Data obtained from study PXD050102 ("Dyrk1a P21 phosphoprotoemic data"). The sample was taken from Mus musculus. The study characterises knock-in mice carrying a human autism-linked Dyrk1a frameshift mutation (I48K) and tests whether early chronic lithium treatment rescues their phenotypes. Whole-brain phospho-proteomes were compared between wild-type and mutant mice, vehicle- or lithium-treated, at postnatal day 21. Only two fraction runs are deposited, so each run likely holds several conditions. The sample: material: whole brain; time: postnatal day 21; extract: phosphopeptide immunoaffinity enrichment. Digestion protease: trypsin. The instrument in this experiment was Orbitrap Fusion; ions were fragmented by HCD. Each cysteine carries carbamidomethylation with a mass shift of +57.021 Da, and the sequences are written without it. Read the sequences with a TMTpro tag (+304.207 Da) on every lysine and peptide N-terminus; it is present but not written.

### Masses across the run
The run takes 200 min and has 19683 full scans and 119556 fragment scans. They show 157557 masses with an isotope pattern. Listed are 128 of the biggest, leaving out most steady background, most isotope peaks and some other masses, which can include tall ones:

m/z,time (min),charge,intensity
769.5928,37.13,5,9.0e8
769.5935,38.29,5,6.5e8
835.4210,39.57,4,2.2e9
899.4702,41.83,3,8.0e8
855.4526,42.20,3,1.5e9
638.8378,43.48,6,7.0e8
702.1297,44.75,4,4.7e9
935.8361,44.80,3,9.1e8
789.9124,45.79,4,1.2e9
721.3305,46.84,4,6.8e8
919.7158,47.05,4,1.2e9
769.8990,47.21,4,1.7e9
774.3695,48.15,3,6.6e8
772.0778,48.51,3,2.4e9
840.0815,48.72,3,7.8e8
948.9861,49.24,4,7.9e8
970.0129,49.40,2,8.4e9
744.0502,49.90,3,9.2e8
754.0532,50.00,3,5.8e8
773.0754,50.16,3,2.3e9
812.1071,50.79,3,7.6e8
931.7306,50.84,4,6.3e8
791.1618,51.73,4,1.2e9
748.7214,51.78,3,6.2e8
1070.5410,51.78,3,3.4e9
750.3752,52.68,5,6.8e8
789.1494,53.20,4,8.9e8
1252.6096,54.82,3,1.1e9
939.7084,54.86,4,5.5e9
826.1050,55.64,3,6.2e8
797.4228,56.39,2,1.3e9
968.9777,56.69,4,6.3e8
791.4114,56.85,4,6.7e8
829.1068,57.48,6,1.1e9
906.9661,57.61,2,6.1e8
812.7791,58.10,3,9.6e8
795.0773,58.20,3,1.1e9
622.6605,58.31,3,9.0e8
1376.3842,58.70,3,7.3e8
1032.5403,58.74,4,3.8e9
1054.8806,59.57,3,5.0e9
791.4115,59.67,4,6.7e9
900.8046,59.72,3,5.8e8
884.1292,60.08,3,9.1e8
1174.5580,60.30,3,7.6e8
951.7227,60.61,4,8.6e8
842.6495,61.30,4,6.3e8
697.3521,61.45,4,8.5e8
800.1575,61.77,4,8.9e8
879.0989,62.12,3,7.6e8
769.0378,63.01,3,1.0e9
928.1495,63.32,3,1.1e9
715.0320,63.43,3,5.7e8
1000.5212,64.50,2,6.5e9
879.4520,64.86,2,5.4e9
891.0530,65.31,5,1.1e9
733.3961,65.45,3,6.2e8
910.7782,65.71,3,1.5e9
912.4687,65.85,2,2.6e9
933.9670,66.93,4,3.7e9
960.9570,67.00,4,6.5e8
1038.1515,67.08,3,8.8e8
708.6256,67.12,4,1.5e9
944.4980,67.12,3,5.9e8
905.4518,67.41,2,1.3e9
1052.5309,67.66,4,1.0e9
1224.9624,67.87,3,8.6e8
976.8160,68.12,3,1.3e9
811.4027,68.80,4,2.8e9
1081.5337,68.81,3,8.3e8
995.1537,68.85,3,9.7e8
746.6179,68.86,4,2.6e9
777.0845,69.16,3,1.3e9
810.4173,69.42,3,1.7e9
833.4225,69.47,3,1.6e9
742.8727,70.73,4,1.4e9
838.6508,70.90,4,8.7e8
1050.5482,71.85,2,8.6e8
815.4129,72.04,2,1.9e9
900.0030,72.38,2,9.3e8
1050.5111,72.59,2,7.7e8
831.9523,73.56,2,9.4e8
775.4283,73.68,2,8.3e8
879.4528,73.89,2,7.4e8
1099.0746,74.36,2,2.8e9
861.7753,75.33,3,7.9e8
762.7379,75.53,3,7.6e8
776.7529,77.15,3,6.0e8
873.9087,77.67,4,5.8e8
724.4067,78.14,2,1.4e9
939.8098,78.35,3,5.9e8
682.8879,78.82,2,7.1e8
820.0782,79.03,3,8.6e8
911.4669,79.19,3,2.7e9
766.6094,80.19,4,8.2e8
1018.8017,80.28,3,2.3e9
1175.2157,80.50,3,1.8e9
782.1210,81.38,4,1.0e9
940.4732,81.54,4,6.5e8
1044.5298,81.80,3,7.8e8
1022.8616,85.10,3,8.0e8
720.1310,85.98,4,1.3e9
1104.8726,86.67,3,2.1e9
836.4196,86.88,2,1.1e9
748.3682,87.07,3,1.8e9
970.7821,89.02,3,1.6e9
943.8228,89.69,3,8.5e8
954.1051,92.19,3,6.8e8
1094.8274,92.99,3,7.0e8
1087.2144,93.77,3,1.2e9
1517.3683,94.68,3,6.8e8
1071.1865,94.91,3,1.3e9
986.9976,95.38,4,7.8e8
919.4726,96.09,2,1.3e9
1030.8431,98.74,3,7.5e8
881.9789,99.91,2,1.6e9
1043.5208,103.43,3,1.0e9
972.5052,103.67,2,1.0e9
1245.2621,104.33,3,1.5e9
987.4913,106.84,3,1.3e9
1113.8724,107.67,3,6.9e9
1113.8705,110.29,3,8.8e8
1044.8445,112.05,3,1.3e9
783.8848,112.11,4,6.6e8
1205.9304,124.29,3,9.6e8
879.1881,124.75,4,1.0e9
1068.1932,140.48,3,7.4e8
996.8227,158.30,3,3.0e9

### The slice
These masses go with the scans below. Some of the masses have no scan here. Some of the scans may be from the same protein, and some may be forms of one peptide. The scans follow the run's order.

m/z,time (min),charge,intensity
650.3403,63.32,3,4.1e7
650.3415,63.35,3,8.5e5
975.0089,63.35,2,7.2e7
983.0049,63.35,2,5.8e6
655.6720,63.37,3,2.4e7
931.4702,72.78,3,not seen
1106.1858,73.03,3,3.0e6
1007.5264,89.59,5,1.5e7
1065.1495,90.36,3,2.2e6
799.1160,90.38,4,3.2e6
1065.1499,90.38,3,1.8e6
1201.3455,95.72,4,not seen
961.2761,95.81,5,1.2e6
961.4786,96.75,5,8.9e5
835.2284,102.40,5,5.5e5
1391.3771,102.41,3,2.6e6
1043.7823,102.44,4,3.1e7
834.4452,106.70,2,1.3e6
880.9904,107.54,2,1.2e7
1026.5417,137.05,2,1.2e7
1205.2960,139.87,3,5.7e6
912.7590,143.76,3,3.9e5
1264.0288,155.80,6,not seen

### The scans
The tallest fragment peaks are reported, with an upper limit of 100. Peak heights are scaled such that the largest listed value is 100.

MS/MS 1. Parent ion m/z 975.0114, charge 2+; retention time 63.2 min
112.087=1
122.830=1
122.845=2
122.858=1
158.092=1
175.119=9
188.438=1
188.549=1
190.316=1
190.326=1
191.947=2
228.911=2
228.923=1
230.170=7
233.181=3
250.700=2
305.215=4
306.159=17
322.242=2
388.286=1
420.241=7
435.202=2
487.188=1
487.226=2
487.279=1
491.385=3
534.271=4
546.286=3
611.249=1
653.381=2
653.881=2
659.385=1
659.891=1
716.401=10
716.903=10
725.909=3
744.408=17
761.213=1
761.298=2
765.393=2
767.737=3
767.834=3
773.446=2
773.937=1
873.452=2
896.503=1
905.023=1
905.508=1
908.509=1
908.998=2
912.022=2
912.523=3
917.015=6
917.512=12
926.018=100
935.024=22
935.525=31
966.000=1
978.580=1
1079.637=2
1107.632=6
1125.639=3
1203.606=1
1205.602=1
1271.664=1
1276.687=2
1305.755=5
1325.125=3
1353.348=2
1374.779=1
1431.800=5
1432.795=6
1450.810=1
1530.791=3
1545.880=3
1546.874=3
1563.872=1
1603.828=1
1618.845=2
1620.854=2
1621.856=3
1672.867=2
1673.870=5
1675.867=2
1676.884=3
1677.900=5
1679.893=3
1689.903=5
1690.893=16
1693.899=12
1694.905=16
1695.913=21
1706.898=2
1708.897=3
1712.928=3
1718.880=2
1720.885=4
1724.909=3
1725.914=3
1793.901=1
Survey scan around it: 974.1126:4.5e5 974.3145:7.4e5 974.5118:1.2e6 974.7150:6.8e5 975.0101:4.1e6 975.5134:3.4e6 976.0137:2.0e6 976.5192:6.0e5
Identified fragments: 112.087 (imm R-17), 158.092 (y1-17), 175.119 (y1), 305.215 (tag ion), 306.159 (y2), 420.241 (b1), 435.202 (y3), 534.271 (y4), 546.286 (b3-98), 653.381 (y8^2), 653.881 (y8^2+i), 659.385 (b7-98^2), 659.891 (b7-98^2+i), 716.401 (y10-98^2), 716.903 (y10-98^2+i), 744.408 (y6), 765.393 (y10^2), 773.446 (b9-98^2), 873.452 (y7), 926.018 (prec-98^2), 966.000 (prec-18^2), 978.580 (b4-98), 1107.632 (b5-98), 1205.602 (b5), 1305.755 (y8), 1374.779 (y9-98), 1431.800 (y10-98), 1432.795 (y10-98+i), 1545.880 (b9-98), 1546.874 (b9-98+i)
Potential peptides:
- DGS[Phospho]KEPIVEMR (near certain, 99%)
Source protein: Neural cell adhesion molecule 2 (Ncam2, O35136)

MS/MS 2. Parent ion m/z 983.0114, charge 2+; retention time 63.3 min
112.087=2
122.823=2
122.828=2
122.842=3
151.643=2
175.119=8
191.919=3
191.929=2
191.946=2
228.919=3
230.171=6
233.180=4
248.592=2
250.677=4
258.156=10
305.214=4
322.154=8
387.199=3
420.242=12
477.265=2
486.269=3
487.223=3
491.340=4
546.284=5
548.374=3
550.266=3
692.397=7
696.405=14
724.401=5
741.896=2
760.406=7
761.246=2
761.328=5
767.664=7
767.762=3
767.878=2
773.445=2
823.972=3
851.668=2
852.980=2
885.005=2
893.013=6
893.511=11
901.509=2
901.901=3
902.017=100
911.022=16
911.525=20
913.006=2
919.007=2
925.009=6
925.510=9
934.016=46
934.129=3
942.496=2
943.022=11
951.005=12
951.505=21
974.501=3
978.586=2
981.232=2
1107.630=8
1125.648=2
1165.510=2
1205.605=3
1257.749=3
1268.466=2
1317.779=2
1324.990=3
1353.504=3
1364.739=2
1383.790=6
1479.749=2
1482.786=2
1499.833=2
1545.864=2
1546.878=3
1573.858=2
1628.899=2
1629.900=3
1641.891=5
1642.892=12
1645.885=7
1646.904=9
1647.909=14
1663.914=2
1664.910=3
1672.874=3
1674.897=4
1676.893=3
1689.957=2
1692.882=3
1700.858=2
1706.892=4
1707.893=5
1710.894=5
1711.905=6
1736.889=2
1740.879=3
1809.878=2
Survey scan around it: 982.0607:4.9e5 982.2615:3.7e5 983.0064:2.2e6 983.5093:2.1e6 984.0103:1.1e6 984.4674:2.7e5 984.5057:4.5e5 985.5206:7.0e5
Relative to scan 1, the neutral mass is about 16.00 Da heavier. Shared peaks include that scan's b1, b5 and y1. Shifted by that mass: scan 1's y2 to 322.154, y4 to 550.266, y6 to 760.406.
Identified fragments: 112.087 (imm R-17), 175.119 (y1), 258.156 (y2-64), 305.214 (tag ion), 322.154 (y2), 387.199 (y3-64), 420.242 (b1), 477.265 (b2), 486.269 (y4-64), 546.284 (b3-98), 550.266 (y4), 696.405 (y6-64), 724.401 (y10-98^2), 760.406 (y6), 773.445 (b9-98^2), 934.016 (prec-98^2), 951.005 (prec-64^2), 951.505 (prec-64^2+i), 974.501 (prec-17^2), 978.586 (b4-98), 1107.630 (b5-98), 1205.605 (b5), 1257.749 (y8-64), 1317.779 (b7-98), 1545.864 (b9-98), 1546.878 (b9-98+i)
Potential peptides:
- DGS[Phospho]KEPIVEM[Oxidation]R (near certain, 99%)
Source protein: Neural cell adhesion molecule 2 (Ncam2, O35136)

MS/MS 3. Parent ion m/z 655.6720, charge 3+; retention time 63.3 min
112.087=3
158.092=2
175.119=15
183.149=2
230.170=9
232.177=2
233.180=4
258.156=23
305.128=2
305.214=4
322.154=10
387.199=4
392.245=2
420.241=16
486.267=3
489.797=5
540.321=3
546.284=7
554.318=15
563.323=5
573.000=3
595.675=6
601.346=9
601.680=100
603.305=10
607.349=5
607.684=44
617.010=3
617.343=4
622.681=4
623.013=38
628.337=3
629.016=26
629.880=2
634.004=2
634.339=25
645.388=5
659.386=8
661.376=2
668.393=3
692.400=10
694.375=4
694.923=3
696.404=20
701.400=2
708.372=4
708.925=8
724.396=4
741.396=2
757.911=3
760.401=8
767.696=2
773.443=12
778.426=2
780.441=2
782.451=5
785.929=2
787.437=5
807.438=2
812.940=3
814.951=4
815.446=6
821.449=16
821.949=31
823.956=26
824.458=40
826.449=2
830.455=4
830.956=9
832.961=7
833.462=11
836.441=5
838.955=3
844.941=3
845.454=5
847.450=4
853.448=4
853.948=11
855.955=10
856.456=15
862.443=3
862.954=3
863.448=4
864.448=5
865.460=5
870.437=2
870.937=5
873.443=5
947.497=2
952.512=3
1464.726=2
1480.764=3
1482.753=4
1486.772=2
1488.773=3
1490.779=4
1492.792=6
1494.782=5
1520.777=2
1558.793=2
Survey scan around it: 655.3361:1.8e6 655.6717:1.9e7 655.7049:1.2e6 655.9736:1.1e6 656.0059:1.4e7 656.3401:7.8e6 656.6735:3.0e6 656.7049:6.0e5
Same neutral mass as scan 2, at another charge and at about the same time. Recurring here: that scan's b1, y1, y2 and y6.
Identified fragments: 112.087 (imm R-17), 158.092 (y1-17), 175.119 (y1), 258.156 (y2-64), 305.128 (y2-17), 305.214 (tag ion), 322.154 (y2), 387.199 (y3-64), 392.245 (a1), 420.241 (b1), 486.267 (y4-64), 489.797 (b4-98^2), 546.284 (b3-98), 554.318 (b5-98^2), 603.305 (b5^2), 623.013 (prec-98^3), 634.339 (prec-64^3), 659.386 (b7-98^2), 661.376 (y8^2), 696.404 (y6-64), 708.372 (b7^2), 708.925 (b8-98^2), 724.396 (y10-98^2), 757.911 (b8^2), 760.401 (y6), 773.443 (b9-98^2)
Potential peptides:
- DGS[Phospho]KEPIVEM[Oxidation]R (near certain, 99%)
Source protein: Neural cell adhesion molecule 2 (Ncam2, O35136)

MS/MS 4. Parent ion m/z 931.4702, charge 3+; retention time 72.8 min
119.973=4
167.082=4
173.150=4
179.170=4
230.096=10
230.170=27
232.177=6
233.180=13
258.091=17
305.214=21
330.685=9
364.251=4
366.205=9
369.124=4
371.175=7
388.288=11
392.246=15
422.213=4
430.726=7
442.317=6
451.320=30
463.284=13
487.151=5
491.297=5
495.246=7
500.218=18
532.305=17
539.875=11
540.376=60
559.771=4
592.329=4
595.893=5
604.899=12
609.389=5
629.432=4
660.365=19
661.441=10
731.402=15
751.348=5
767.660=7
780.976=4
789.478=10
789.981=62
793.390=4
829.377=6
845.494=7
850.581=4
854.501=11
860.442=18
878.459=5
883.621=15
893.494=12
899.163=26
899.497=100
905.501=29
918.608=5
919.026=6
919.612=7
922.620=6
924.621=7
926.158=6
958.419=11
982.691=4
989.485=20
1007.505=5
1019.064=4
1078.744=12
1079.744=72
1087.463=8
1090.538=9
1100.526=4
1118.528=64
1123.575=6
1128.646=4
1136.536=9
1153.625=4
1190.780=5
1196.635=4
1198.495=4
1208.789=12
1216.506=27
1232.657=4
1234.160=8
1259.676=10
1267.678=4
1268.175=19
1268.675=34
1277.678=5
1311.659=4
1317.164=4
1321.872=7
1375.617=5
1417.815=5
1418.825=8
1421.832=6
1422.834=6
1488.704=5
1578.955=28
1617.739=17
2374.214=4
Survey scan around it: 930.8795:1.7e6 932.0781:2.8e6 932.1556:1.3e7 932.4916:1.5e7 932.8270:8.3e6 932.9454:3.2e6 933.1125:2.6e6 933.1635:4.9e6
Identified fragments: 305.214 (tag ion), 366.205 (y3^2), 422.213 (y4-17^2), 430.726 (y4^2), 451.320 (y1), 495.246 (y5^2), 559.771 (y6^2), 731.402 (y3), 860.442 (y4), 989.485 (y5), 1100.526 (y6-18), 1118.528 (y6), 1232.657 (b5), 1488.704 (y9)
Potential peptides:
- EQKAS[Phospho]AEQIEEEVT[Phospho]K at M+1 (very likely, 90%)
Source protein: Histidine--tRNA ligase, cytoplasmic (Hars1, Q61035)

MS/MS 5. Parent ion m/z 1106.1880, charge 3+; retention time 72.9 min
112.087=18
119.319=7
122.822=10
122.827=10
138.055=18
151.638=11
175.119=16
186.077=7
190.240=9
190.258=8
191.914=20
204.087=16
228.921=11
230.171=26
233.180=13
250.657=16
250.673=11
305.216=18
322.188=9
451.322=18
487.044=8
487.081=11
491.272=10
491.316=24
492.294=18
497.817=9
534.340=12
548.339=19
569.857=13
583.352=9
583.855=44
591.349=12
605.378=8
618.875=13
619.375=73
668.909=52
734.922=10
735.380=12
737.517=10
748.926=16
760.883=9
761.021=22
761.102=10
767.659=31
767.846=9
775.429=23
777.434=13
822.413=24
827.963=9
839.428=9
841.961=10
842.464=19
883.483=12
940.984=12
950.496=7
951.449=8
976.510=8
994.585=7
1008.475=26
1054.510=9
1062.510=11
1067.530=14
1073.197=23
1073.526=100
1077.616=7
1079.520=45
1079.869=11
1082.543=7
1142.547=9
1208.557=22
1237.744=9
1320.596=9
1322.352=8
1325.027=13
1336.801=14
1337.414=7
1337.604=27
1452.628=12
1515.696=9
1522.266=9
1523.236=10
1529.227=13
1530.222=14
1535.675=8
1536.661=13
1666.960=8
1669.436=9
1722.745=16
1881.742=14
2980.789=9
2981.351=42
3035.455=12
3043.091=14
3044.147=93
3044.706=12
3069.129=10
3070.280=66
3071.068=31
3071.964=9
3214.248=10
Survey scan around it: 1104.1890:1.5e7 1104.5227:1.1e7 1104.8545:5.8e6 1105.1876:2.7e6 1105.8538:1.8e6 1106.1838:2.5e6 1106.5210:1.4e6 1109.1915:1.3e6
Identified fragments: 112.087 (imm R-17), 175.119 (y1), 305.216 (tag ion), 322.188 (y2), 492.294 (y4), 497.817 (b3^2), 548.339 (b4^2), 583.855 (b5^2), 619.375 (b6^2), 668.909 (b7^2), 735.380 (y7), 737.517 (b1), 748.926 (b8^2), 777.434 (b9^2), 822.413 (y8), 841.961 (b10^2), 842.464 (b10^2+i), 883.483 (b11-98^2), 940.984 (b12-98^2), 951.449 (y9), 1008.475 (y10), 1054.510 (b13^2), 1073.197 (prec-98^3), 1073.526 (prec-98^3+i), 1079.520 (y11), 1208.557 (y12), 1237.744 (b6), 1336.801 (b7), 1337.604 (y13), 1452.628 (y14), 1535.675 (y15-98)
Potential peptides:
- KQETAAVCGET[Phospho]DEEAGESGGEGIFR at M+1 (near certain, 99%)
Source protein: Proline-rich protein 12 (Prr12, E9PYL2)

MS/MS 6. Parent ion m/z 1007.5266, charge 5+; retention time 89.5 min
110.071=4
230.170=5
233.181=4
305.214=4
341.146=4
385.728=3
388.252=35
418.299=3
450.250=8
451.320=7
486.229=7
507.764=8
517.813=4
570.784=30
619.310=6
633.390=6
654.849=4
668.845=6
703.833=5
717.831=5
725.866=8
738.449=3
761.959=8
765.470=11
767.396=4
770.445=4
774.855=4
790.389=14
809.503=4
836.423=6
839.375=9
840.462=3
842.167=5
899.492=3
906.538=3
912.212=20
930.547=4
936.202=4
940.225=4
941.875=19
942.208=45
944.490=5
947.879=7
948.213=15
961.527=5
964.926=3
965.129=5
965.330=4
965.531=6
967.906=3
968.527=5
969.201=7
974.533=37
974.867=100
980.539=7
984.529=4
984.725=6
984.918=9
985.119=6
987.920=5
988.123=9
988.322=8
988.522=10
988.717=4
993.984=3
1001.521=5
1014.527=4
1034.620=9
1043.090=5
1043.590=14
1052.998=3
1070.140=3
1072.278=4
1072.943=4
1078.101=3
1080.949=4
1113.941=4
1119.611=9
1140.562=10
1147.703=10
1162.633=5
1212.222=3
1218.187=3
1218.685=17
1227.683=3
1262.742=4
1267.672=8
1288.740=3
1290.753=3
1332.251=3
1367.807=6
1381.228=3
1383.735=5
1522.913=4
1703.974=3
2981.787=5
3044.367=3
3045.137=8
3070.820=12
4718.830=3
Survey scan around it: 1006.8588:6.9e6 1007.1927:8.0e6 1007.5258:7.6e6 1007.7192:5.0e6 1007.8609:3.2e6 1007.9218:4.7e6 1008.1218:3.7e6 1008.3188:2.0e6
Identified fragments: 110.071 (imm H), 305.214 (tag ion), 341.146 (int(NEP)), 385.728 (b4^2), 418.299 (b1), 450.250 (b5^2), 451.320 (y1), 507.764 (b6^2), 570.784 (b8-98^2), 619.310 (b9-98^2), 633.390 (b3), 668.845 (b10-98^2), 717.831 (b10^2), 725.866 (b11-98^2), 761.959 (y8^2), 765.470 (y12^3), 770.445 (b4), 774.855 (b11^2), 790.389 (b12-98^2), 809.503 (y9-18^2), 839.375 (b12^2), 842.167 (y14^3), 899.492 (b5), 912.212 (y16^3), 987.920 (prec-98^5), 988.123 (prec-98^5+i), 988.322 (prec-98^5+2i), 988.522 (prec-98^5+3i), 1014.527 (b6), 1119.611 (y21^3), 1140.562 (b8-98), 1147.703 (y12^2), 1162.633 (y22^3), 1212.222 (y13^2), 1262.742 (y14^2), 1367.807 (y16^2), 1522.913 (y8)
Potential peptides:
- ITNHEDGS[Phospho]PVNEPNETT[Phospho]PLTEPEKLPLKEENGK (likely, 75%)
- ITNHEDGS[Phospho]PVNEPNET[Phospho]TPLTEPEKLPLKEENGK (long shot, 15%)
The site of the modification is ambiguous.
Source protein: Neural cell adhesion molecule 2 (Ncam2, O35136)

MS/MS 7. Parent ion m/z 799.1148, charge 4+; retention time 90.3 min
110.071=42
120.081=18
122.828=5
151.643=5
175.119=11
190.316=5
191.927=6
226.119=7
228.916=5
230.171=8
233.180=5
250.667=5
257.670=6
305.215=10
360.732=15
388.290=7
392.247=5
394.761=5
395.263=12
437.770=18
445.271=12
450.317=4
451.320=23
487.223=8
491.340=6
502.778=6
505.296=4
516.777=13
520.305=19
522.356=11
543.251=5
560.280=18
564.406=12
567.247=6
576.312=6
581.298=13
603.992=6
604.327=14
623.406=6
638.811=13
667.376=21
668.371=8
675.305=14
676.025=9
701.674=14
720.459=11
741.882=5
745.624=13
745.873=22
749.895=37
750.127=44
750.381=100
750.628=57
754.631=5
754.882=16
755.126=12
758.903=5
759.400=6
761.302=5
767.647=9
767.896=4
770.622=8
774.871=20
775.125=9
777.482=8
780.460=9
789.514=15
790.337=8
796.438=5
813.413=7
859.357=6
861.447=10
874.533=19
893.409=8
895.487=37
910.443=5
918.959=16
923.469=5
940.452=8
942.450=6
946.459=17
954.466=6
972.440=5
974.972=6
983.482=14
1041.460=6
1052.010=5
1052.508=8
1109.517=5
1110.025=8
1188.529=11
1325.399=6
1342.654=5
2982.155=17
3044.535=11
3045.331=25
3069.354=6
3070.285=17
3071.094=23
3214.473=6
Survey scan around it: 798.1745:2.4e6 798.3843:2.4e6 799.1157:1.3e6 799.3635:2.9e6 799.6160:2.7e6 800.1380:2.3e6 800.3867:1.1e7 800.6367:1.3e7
Identified fragments: 110.071 (imm H), 120.081 (imm F), 175.119 (y1), 305.215 (tag ion), 392.247 (b1), 516.777 (b6^2), 520.305 (b2), 543.251 (y4-17), 560.280 (y4), 581.298 (b7^2), 603.992 (b10^3), 638.811 (b8^2), 667.376 (b3), 675.305 (y5), 780.460 (b4), 790.337 (y6), 859.357 (y7-98), 895.487 (b5), 972.440 (y8-98)
Potential peptides:
- SQFLDHEDTKFS[Phospho]LS[Phospho]DDQQER (very likely, 90%)
- SQFLDHEDT[Phospho]KFSLS[Phospho]DDQQER (long shot, 5%)
The site of the modification is ambiguous.
Source protein: Ankyrin repeat domain-containing protein 11 (Ankrd11, E9Q4F7)

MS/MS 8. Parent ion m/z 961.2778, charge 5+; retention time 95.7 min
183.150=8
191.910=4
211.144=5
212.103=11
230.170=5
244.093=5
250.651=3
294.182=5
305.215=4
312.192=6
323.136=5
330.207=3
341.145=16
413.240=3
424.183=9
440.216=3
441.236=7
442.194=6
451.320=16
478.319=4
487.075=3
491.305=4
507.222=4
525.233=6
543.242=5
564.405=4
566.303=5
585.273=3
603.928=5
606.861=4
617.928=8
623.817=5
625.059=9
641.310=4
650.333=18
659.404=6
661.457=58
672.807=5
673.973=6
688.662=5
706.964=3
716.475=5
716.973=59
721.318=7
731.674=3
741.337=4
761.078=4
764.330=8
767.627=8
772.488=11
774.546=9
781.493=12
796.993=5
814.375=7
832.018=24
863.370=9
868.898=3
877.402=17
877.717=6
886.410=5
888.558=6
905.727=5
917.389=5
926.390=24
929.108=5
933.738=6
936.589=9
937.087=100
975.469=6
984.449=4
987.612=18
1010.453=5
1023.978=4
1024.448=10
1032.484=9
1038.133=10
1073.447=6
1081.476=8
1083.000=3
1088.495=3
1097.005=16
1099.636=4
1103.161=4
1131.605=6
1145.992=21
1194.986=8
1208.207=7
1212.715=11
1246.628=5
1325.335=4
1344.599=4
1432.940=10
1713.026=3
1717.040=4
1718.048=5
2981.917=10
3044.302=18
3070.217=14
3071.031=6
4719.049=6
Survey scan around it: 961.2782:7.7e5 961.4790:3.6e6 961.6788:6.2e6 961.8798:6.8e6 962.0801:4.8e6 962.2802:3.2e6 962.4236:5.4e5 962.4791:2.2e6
Identified fragments: 183.150 (int(PL-28)), 211.144 (int(PL)), 212.103 (int(PN)), 244.093 (int(NE)), 294.182 (int(TPL-18)), 305.215 (tag ion), 312.192 (int(TPL)), 323.136 (int(NEP-18)), 341.145 (int(NEP)), 413.240 (int(TTPL)), 440.216 (int(PVNE)), 441.236 (int(PLTE)), 442.194 (int(PNET)), 451.320 (y1), 478.319 (y7^3), 543.242 (int(PNETT)), 564.405 (y2), 566.303 (b7-98^2), 603.928 (y5^2), 625.059 (y11^3), 650.333 (b3), 659.404 (int(PEK)), 661.457 (y3), 716.973 (y7^2), 772.488 (y8-18^2), 774.546 (y4), 781.493 (y8^2), 832.018 (y9^2), 888.558 (y10^2), 937.087 (y11^2), 987.612 (y12^2), 1038.133 (y13^2), 1131.605 (b7-98), 1208.207 (y16^2), 1432.940 (y7)
Potential peptides:
- TEDERIT[Phospho]NHEDGS[Phospho]PVNEPNETTPLTEPEKLPLK (very likely, 95%)
Source protein: Neural cell adhesion molecule 2 (Ncam2, O35136)

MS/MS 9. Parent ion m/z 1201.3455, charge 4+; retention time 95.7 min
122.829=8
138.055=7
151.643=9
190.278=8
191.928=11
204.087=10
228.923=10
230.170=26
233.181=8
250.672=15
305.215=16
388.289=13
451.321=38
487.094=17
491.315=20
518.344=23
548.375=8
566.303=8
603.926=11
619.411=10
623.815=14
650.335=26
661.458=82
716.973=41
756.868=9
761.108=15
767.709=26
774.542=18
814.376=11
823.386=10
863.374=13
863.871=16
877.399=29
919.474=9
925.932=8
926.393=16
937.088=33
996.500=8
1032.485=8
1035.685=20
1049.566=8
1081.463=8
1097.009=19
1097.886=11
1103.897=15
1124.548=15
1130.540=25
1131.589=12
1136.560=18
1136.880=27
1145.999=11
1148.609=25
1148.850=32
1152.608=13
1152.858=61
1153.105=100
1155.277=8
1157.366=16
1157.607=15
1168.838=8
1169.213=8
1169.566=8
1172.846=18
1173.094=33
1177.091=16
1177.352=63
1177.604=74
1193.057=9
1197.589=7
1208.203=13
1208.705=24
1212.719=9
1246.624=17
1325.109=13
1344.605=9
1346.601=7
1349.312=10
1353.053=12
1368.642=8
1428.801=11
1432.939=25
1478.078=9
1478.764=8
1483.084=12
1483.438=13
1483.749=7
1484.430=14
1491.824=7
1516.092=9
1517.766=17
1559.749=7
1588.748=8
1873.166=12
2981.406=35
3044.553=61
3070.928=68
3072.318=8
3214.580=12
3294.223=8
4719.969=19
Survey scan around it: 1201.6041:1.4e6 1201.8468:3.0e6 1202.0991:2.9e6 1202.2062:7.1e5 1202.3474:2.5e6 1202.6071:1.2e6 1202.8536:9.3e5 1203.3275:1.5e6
The same neutral mass as scan 8, at another charge and at about the same time. The peaks in common include scan 8's y1, y3, y4, y5^2, y7, y7^2, y11^2 and y16^2.
Identified fragments: 305.215 (tag ion), 451.321 (y1), 566.303 (b7-98^2), 603.926 (y5^2), 650.335 (b3), 661.458 (y3), 716.973 (y7^2), 774.542 (y4), 937.088 (y11^2), 1131.589 (b7-98), 1208.203 (y16^2), 1208.705 (y16^2+i), 1432.939 (y7), 1873.166 (y11)
Potential peptides:
- TEDERIT[Phospho]NHEDGS[Phospho]PVNEPNETTPLTEPEKLPLK (likely, 70%)
- TEDERITNHEDGS[Phospho]PVNEPNETT[Phospho]PLTEPEKLPLK (long shot, 10%)
The site of the modification is ambiguous.
Source protein: Neural cell adhesion molecule 2 (Ncam2, O35136), if the peptide is right

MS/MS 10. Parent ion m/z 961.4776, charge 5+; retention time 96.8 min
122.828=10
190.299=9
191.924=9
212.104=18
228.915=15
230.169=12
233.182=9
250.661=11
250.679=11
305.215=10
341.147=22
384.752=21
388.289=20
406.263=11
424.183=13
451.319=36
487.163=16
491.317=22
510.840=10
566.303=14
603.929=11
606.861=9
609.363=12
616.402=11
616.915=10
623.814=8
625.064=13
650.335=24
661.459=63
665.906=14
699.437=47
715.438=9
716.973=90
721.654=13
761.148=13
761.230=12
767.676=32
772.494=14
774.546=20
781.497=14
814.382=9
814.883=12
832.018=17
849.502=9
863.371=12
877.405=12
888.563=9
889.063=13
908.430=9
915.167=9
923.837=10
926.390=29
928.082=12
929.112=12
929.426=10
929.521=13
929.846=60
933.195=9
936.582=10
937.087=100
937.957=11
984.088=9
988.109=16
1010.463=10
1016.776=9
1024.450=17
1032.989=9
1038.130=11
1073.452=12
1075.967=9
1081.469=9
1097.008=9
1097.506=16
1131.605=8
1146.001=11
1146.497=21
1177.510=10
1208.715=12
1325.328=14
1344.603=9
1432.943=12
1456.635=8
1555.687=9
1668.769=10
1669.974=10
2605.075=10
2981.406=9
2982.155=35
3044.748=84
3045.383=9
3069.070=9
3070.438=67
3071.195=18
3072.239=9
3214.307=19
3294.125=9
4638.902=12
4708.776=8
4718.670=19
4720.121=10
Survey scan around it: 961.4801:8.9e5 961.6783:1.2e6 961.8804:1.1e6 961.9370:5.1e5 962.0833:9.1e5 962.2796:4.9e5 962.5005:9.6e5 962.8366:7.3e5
Against scan 8, this peptide measures about 1.00 Da heavier. Shared peaks include scan 8's y7, y7^2, y8^2, y9^2, y10^2, y11^2, y11^3 and y13^2.
Identified fragments: 305.215 (tag ion), 341.147 (int(NEP)), 406.263 (b1), 451.319 (y1), 566.303 (b7-98^2), 603.929 (y5^2), 623.814 (b8-98^2), 625.064 (y11^3), 650.335 (b3), 661.459 (y3), 716.973 (y7^2), 772.494 (y8-18^2), 774.546 (y4), 781.497 (y8^2), 814.382 (b11-98^2), 814.883 (b11-98^2+i), 832.018 (y9^2), 863.371 (b11^2), 888.563 (y10^2), 889.063 (y10^2+i), 926.390 (b13-98^2), 928.082 (y11-18^2), 937.087 (y11^2), 1024.450 (b15-98^2), 1038.130 (y13^2), 1073.452 (b15^2), 1081.469 (b25^3), 1131.605 (b7-98), 1146.001 (b17-98^2), 1146.497 (b17-98^2+i), 1344.603 (b8), 1432.943 (y7)
Potential peptides:
- TEDERIT[Phospho]N[Deamidated]HEDGS[Phospho]PVNEPNETTPLTEPEKLPLK (very likely, 90%)
Source protein: Neural cell adhesion molecule 2 (Ncam2, O35136)

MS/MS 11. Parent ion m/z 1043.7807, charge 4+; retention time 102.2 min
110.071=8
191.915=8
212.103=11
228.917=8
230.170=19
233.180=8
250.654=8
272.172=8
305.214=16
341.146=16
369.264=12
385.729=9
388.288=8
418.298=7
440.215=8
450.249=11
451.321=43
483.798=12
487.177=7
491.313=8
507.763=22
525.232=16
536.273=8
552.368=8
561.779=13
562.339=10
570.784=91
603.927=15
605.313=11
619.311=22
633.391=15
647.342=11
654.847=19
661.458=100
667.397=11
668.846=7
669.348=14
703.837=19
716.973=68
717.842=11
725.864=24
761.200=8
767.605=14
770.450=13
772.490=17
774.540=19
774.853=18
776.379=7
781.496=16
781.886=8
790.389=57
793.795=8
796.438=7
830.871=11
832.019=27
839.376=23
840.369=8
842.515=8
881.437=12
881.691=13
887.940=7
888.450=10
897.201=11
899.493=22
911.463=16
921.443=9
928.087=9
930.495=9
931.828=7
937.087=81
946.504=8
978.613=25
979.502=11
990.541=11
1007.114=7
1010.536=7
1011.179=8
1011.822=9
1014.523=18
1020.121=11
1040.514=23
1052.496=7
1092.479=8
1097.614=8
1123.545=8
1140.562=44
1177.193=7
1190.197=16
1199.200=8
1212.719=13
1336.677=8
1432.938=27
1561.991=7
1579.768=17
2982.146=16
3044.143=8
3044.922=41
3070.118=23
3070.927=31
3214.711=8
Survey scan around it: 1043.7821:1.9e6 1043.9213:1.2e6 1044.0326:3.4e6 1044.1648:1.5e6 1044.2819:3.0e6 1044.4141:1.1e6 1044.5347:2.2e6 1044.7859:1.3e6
Compared with scan 8, the neutral mass is about 630.26 Da lighter. The peaks in common include that scan's y3, y4, y5^2, y7, y7^2, y8^2, y9^2 and y11^2.
Identified fragments: 110.071 (imm H), 212.103 (int(PN)), 305.214 (tag ion), 341.146 (int(NEP)), 385.729 (b4^2), 418.298 (b1), 440.215 (int(PVNE)), 450.249 (b5^2), 451.321 (y1), 507.763 (b6^2), 536.273 (b7^2), 570.784 (b8-98^2), 603.927 (y5^2), 619.311 (b9-98^2), 633.391 (b3), 661.458 (y3), 668.846 (b10-98^2), 716.973 (y7^2), 725.864 (b11-98^2), 770.450 (b4), 772.490 (y8-18^2), 774.540 (y4), 774.853 (b11^2), 781.496 (y8^2), 790.389 (b12-98^2), 830.871 (b12-17^2), 832.019 (y9^2), 839.376 (b12^2), 899.493 (b5), 928.087 (y11-18^2), 937.087 (y11^2), 946.504 (y19^3), 978.613 (y12-98^2), 1014.523 (b6), 1140.562 (b8-98), 1199.200 (y16-98^2), 1336.677 (b10-98), 1432.938 (y7), 1561.991 (y8), 1579.768 (b12-98)
Potential peptides:
- ITNHEDGS[Phospho]PVNEPNETT[Phospho]PLTEPEKLPLK (very likely, 95%)
- ITNHEDGS[Phospho]PVNEPNET[Phospho]TPLTEPEKLPLK (long shot, 5%)
The site of the modification is ambiguous.
Source protein: Neural cell adhesion molecule 2 (Ncam2, O35136)

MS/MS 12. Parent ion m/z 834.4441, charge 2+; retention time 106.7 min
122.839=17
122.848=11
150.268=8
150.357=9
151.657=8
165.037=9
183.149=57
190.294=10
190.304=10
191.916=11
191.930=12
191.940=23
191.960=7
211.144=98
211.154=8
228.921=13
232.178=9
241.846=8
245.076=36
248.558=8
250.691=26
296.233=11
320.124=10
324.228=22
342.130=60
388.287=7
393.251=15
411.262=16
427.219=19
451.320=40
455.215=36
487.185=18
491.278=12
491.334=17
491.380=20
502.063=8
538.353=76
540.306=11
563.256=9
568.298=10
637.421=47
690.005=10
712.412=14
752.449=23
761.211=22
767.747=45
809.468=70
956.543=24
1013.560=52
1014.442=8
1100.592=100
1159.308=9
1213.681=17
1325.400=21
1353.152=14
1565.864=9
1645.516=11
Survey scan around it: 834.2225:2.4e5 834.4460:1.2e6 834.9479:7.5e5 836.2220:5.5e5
Identified fragments: none
Potential peptides: unknown

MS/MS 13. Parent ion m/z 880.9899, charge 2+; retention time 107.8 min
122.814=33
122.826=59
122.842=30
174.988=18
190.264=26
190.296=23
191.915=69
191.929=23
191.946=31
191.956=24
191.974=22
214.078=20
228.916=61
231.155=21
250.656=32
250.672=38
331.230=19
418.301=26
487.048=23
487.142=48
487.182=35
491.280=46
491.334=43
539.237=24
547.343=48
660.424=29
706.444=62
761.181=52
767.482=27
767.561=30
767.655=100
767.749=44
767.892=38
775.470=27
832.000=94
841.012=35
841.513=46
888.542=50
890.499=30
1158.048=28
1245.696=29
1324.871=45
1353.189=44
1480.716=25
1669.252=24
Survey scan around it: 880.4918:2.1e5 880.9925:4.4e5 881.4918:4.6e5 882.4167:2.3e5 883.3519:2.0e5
Identified fragments: 418.301 (b1), 547.343 (b2), 660.424 (b3), 706.444 (y4), 775.470 (y5-98), 832.000 (prec-98^2), 888.542 (b5), 890.499 (y6-98), 1245.696 (y9-98)
Potential peptides:
- IEILDS[Phospho]PASK (near certain, 99%)
Source protein: NOP protein chaperone 1 (Nopchap1, Q9CX66)

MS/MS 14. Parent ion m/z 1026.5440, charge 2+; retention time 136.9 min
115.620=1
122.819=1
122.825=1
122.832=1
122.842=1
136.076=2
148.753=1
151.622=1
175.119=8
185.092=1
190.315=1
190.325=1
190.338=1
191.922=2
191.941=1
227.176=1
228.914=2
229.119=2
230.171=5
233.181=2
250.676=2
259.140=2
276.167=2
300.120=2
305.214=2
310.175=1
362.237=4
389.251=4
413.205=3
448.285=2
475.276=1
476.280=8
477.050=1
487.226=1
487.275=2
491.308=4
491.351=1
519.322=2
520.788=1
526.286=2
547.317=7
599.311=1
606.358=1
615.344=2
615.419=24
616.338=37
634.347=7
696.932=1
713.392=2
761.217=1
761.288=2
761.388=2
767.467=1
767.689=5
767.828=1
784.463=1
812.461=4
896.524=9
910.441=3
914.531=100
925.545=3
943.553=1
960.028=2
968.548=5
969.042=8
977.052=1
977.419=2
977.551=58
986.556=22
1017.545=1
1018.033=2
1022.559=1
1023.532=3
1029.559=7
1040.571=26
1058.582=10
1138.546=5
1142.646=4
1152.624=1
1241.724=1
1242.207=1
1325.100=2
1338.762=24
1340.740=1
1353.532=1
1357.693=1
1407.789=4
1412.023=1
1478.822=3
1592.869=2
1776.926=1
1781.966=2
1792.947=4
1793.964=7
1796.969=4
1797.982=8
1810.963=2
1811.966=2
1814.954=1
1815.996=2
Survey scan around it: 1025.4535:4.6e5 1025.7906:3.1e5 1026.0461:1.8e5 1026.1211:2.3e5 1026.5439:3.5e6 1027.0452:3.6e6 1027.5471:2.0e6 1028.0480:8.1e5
Identified fragments: 175.119 (y1), 185.092 (int(PS)), 227.176 (int(LI)), 229.119 (int(LD)), 259.140 (y2-17), 276.167 (y2), 300.120 (int(DPS)), 305.214 (tag ion), 362.237 (b1), 389.251 (y3), 413.205 (int(LDPS)), 448.285 (a2), 476.280 (b2), 519.322 (a3), 526.286 (int(PSDLI)), 547.317 (b3), 615.419 (y5), 616.338 (b4-98), 713.392 (b5-98), 812.461 (b6-98), 896.524 (y8-18), 910.441 (b6), 914.531 (y8), 925.545 (b7-98), 977.551 (prec-98^2), 1017.545 (prec-18^2), 1018.033 (prec-17^2), 1023.532 (b7), 1029.559 (y9), 1040.571 (b8-98), 1138.546 (b8), 1142.646 (y10), 1241.724 (y11), 1338.762 (y12), 1407.789 (y13-98), 1478.822 (y14-98), 1592.869 (y15-98), 1776.926 (b14)
Potential peptides:
- GNAS[Phospho]PVLDPSDLILTR (near certain, 99%)
Source protein: GPN-loop GTPase 1 (Gpn1, Q8VCE2)

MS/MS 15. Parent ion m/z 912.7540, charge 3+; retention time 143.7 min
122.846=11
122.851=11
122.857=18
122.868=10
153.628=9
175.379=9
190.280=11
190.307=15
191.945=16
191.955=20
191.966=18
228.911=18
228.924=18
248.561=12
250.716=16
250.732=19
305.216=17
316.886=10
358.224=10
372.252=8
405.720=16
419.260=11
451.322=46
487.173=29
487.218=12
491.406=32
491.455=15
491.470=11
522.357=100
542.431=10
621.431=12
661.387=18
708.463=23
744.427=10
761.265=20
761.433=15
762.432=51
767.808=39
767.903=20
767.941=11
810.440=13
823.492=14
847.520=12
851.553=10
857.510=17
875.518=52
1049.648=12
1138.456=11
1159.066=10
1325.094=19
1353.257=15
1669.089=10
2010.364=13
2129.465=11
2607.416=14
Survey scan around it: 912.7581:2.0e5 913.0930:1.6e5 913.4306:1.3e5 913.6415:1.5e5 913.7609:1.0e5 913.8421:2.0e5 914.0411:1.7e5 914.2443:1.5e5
Identified fragments: 305.216 (tag ion), 419.260 (b1), 451.322 (y1), 522.357 (y2), 621.431 (y3), 661.387 (b3), 708.463 (y4), 744.427 (b4-18), 762.432 (b4), 823.492 (y5), 847.520 (a5), 857.510 (b5-18), 875.518 (b5)
Potential peptides:
- NLETLPS[Phospho]FS[Phospho]SDEEDSVAK (toss-up, 40%)
- NLETLPS[Phospho]FSS[Phospho]DEEDSVAK (long shot, 35%)
- NLETLPSFS[Phospho]S[Phospho]DEEDSVAK (long shot, 25%)
The site of the modification is ambiguous.
Source protein: Proline-rich protein 12 (Prr12, E9PYL2)

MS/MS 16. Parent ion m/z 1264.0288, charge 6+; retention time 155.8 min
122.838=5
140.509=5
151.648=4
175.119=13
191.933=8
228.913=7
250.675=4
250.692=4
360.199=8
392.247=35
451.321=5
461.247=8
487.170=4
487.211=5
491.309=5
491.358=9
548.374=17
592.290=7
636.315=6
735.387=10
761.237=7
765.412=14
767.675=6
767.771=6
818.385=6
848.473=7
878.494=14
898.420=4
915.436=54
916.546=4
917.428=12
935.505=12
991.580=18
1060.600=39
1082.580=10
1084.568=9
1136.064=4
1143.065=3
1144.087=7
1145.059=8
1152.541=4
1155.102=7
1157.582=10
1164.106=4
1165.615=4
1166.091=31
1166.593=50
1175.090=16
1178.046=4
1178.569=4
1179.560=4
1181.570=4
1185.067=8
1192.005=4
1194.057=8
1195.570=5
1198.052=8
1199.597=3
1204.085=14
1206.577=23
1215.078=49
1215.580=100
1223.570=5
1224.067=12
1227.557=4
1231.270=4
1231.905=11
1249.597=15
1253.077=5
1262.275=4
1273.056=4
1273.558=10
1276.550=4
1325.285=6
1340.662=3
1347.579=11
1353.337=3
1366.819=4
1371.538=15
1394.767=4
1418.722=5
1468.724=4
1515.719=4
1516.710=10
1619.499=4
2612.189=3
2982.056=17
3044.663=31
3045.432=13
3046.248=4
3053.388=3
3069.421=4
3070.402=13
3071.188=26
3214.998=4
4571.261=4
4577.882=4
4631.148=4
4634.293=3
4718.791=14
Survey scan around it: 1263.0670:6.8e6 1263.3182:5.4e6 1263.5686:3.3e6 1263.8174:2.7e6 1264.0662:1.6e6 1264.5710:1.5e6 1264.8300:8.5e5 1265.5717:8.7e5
Identified fragments: none
Potential peptides: not identified

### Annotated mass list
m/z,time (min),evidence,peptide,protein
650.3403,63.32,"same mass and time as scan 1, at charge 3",DGS[Phospho]KEPIVEMR,Ncam2
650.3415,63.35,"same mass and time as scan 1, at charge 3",DGS[Phospho]KEPIVEMR,Ncam2
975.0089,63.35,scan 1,DGS[Phospho]KEPIVEMR,Ncam2
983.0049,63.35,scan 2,DGS[Phospho]KEPIVEM[Oxidation]R,Ncam2
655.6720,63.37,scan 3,DGS[Phospho]KEPIVEM[Oxidation]R,Ncam2
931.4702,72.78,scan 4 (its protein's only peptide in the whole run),EQKAS[Phospho]AEQIEEEVT[Phospho]K at M+1,Hars1 (rests on one peptide)
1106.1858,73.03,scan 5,KQETAAVCGET[Phospho]DEEAGESGGEGIFR at M+1,Prr12
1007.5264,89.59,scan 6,ITNHEDGS[Phospho]PVNEPNETT[Phospho]PLTEPEKLPLKEENGK (site uncertain),Ncam2
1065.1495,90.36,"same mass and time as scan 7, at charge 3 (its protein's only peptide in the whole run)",SQFLDHEDTKFS[Phospho]LS[Phospho]DDQQER (site uncertain),Ankrd11 (rests on one peptide)
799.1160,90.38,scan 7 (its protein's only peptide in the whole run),SQFLDHEDTKFS[Phospho]LS[Phospho]DDQQER (site uncertain),Ankrd11 (rests on one peptide)
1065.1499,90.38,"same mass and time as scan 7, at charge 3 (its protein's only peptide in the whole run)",SQFLDHEDTKFS[Phospho]LS[Phospho]DDQQER (site uncertain),Ankrd11 (rests on one peptide)
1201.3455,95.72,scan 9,TEDERIT[Phospho]NHEDGS[Phospho]PVNEPNETTPLTEPEKLPLK (uncertain),"Ncam2, if the peptide is right"
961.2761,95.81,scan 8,TEDERIT[Phospho]NHEDGS[Phospho]PVNEPNETTPLTEPEKLPLK,Ncam2
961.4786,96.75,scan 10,TEDERIT[Phospho]N[Deamidated]HEDGS[Phospho]PVNEPNETTPLTEPEKLPLK,Ncam2
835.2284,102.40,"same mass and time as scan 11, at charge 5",ITNHEDGS[Phospho]PVNEPNETT[Phospho]PLTEPEKLPLK (site uncertain),Ncam2
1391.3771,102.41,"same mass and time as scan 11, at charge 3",ITNHEDGS[Phospho]PVNEPNETT[Phospho]PLTEPEKLPLK (site uncertain),Ncam2
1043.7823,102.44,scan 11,ITNHEDGS[Phospho]PVNEPNETT[Phospho]PLTEPEKLPLK (site uncertain),Ncam2
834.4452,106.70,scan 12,unlabelled,-
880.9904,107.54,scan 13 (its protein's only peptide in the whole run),IEILDS[Phospho]PASK,Nopchap1 (rests on one peptide)
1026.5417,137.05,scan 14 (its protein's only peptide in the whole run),GNAS[Phospho]PVLDPSDLILTR,Gpn1 (rests on one peptide)
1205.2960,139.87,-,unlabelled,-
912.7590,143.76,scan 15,NLETLPS[Phospho]FS[Phospho]SDEEDSVAK (site uncertain),Prr12
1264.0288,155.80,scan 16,unlabelled,-

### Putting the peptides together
- Scans 1, 2, 3, 6, 8, 10 and 11: 4 peptides of Neural cell adhesion molecule 2 (Ncam2, O35136). These scans cover residues 763-811 of its 837 residues. Scan 9 may belong here too.
- Scans 5 and 15: 2 peptides of Proline-rich protein 12 (Prr12, E9PYL2). These scans cover residues 1364-1381 and 1545-1569 of its 2035 residues.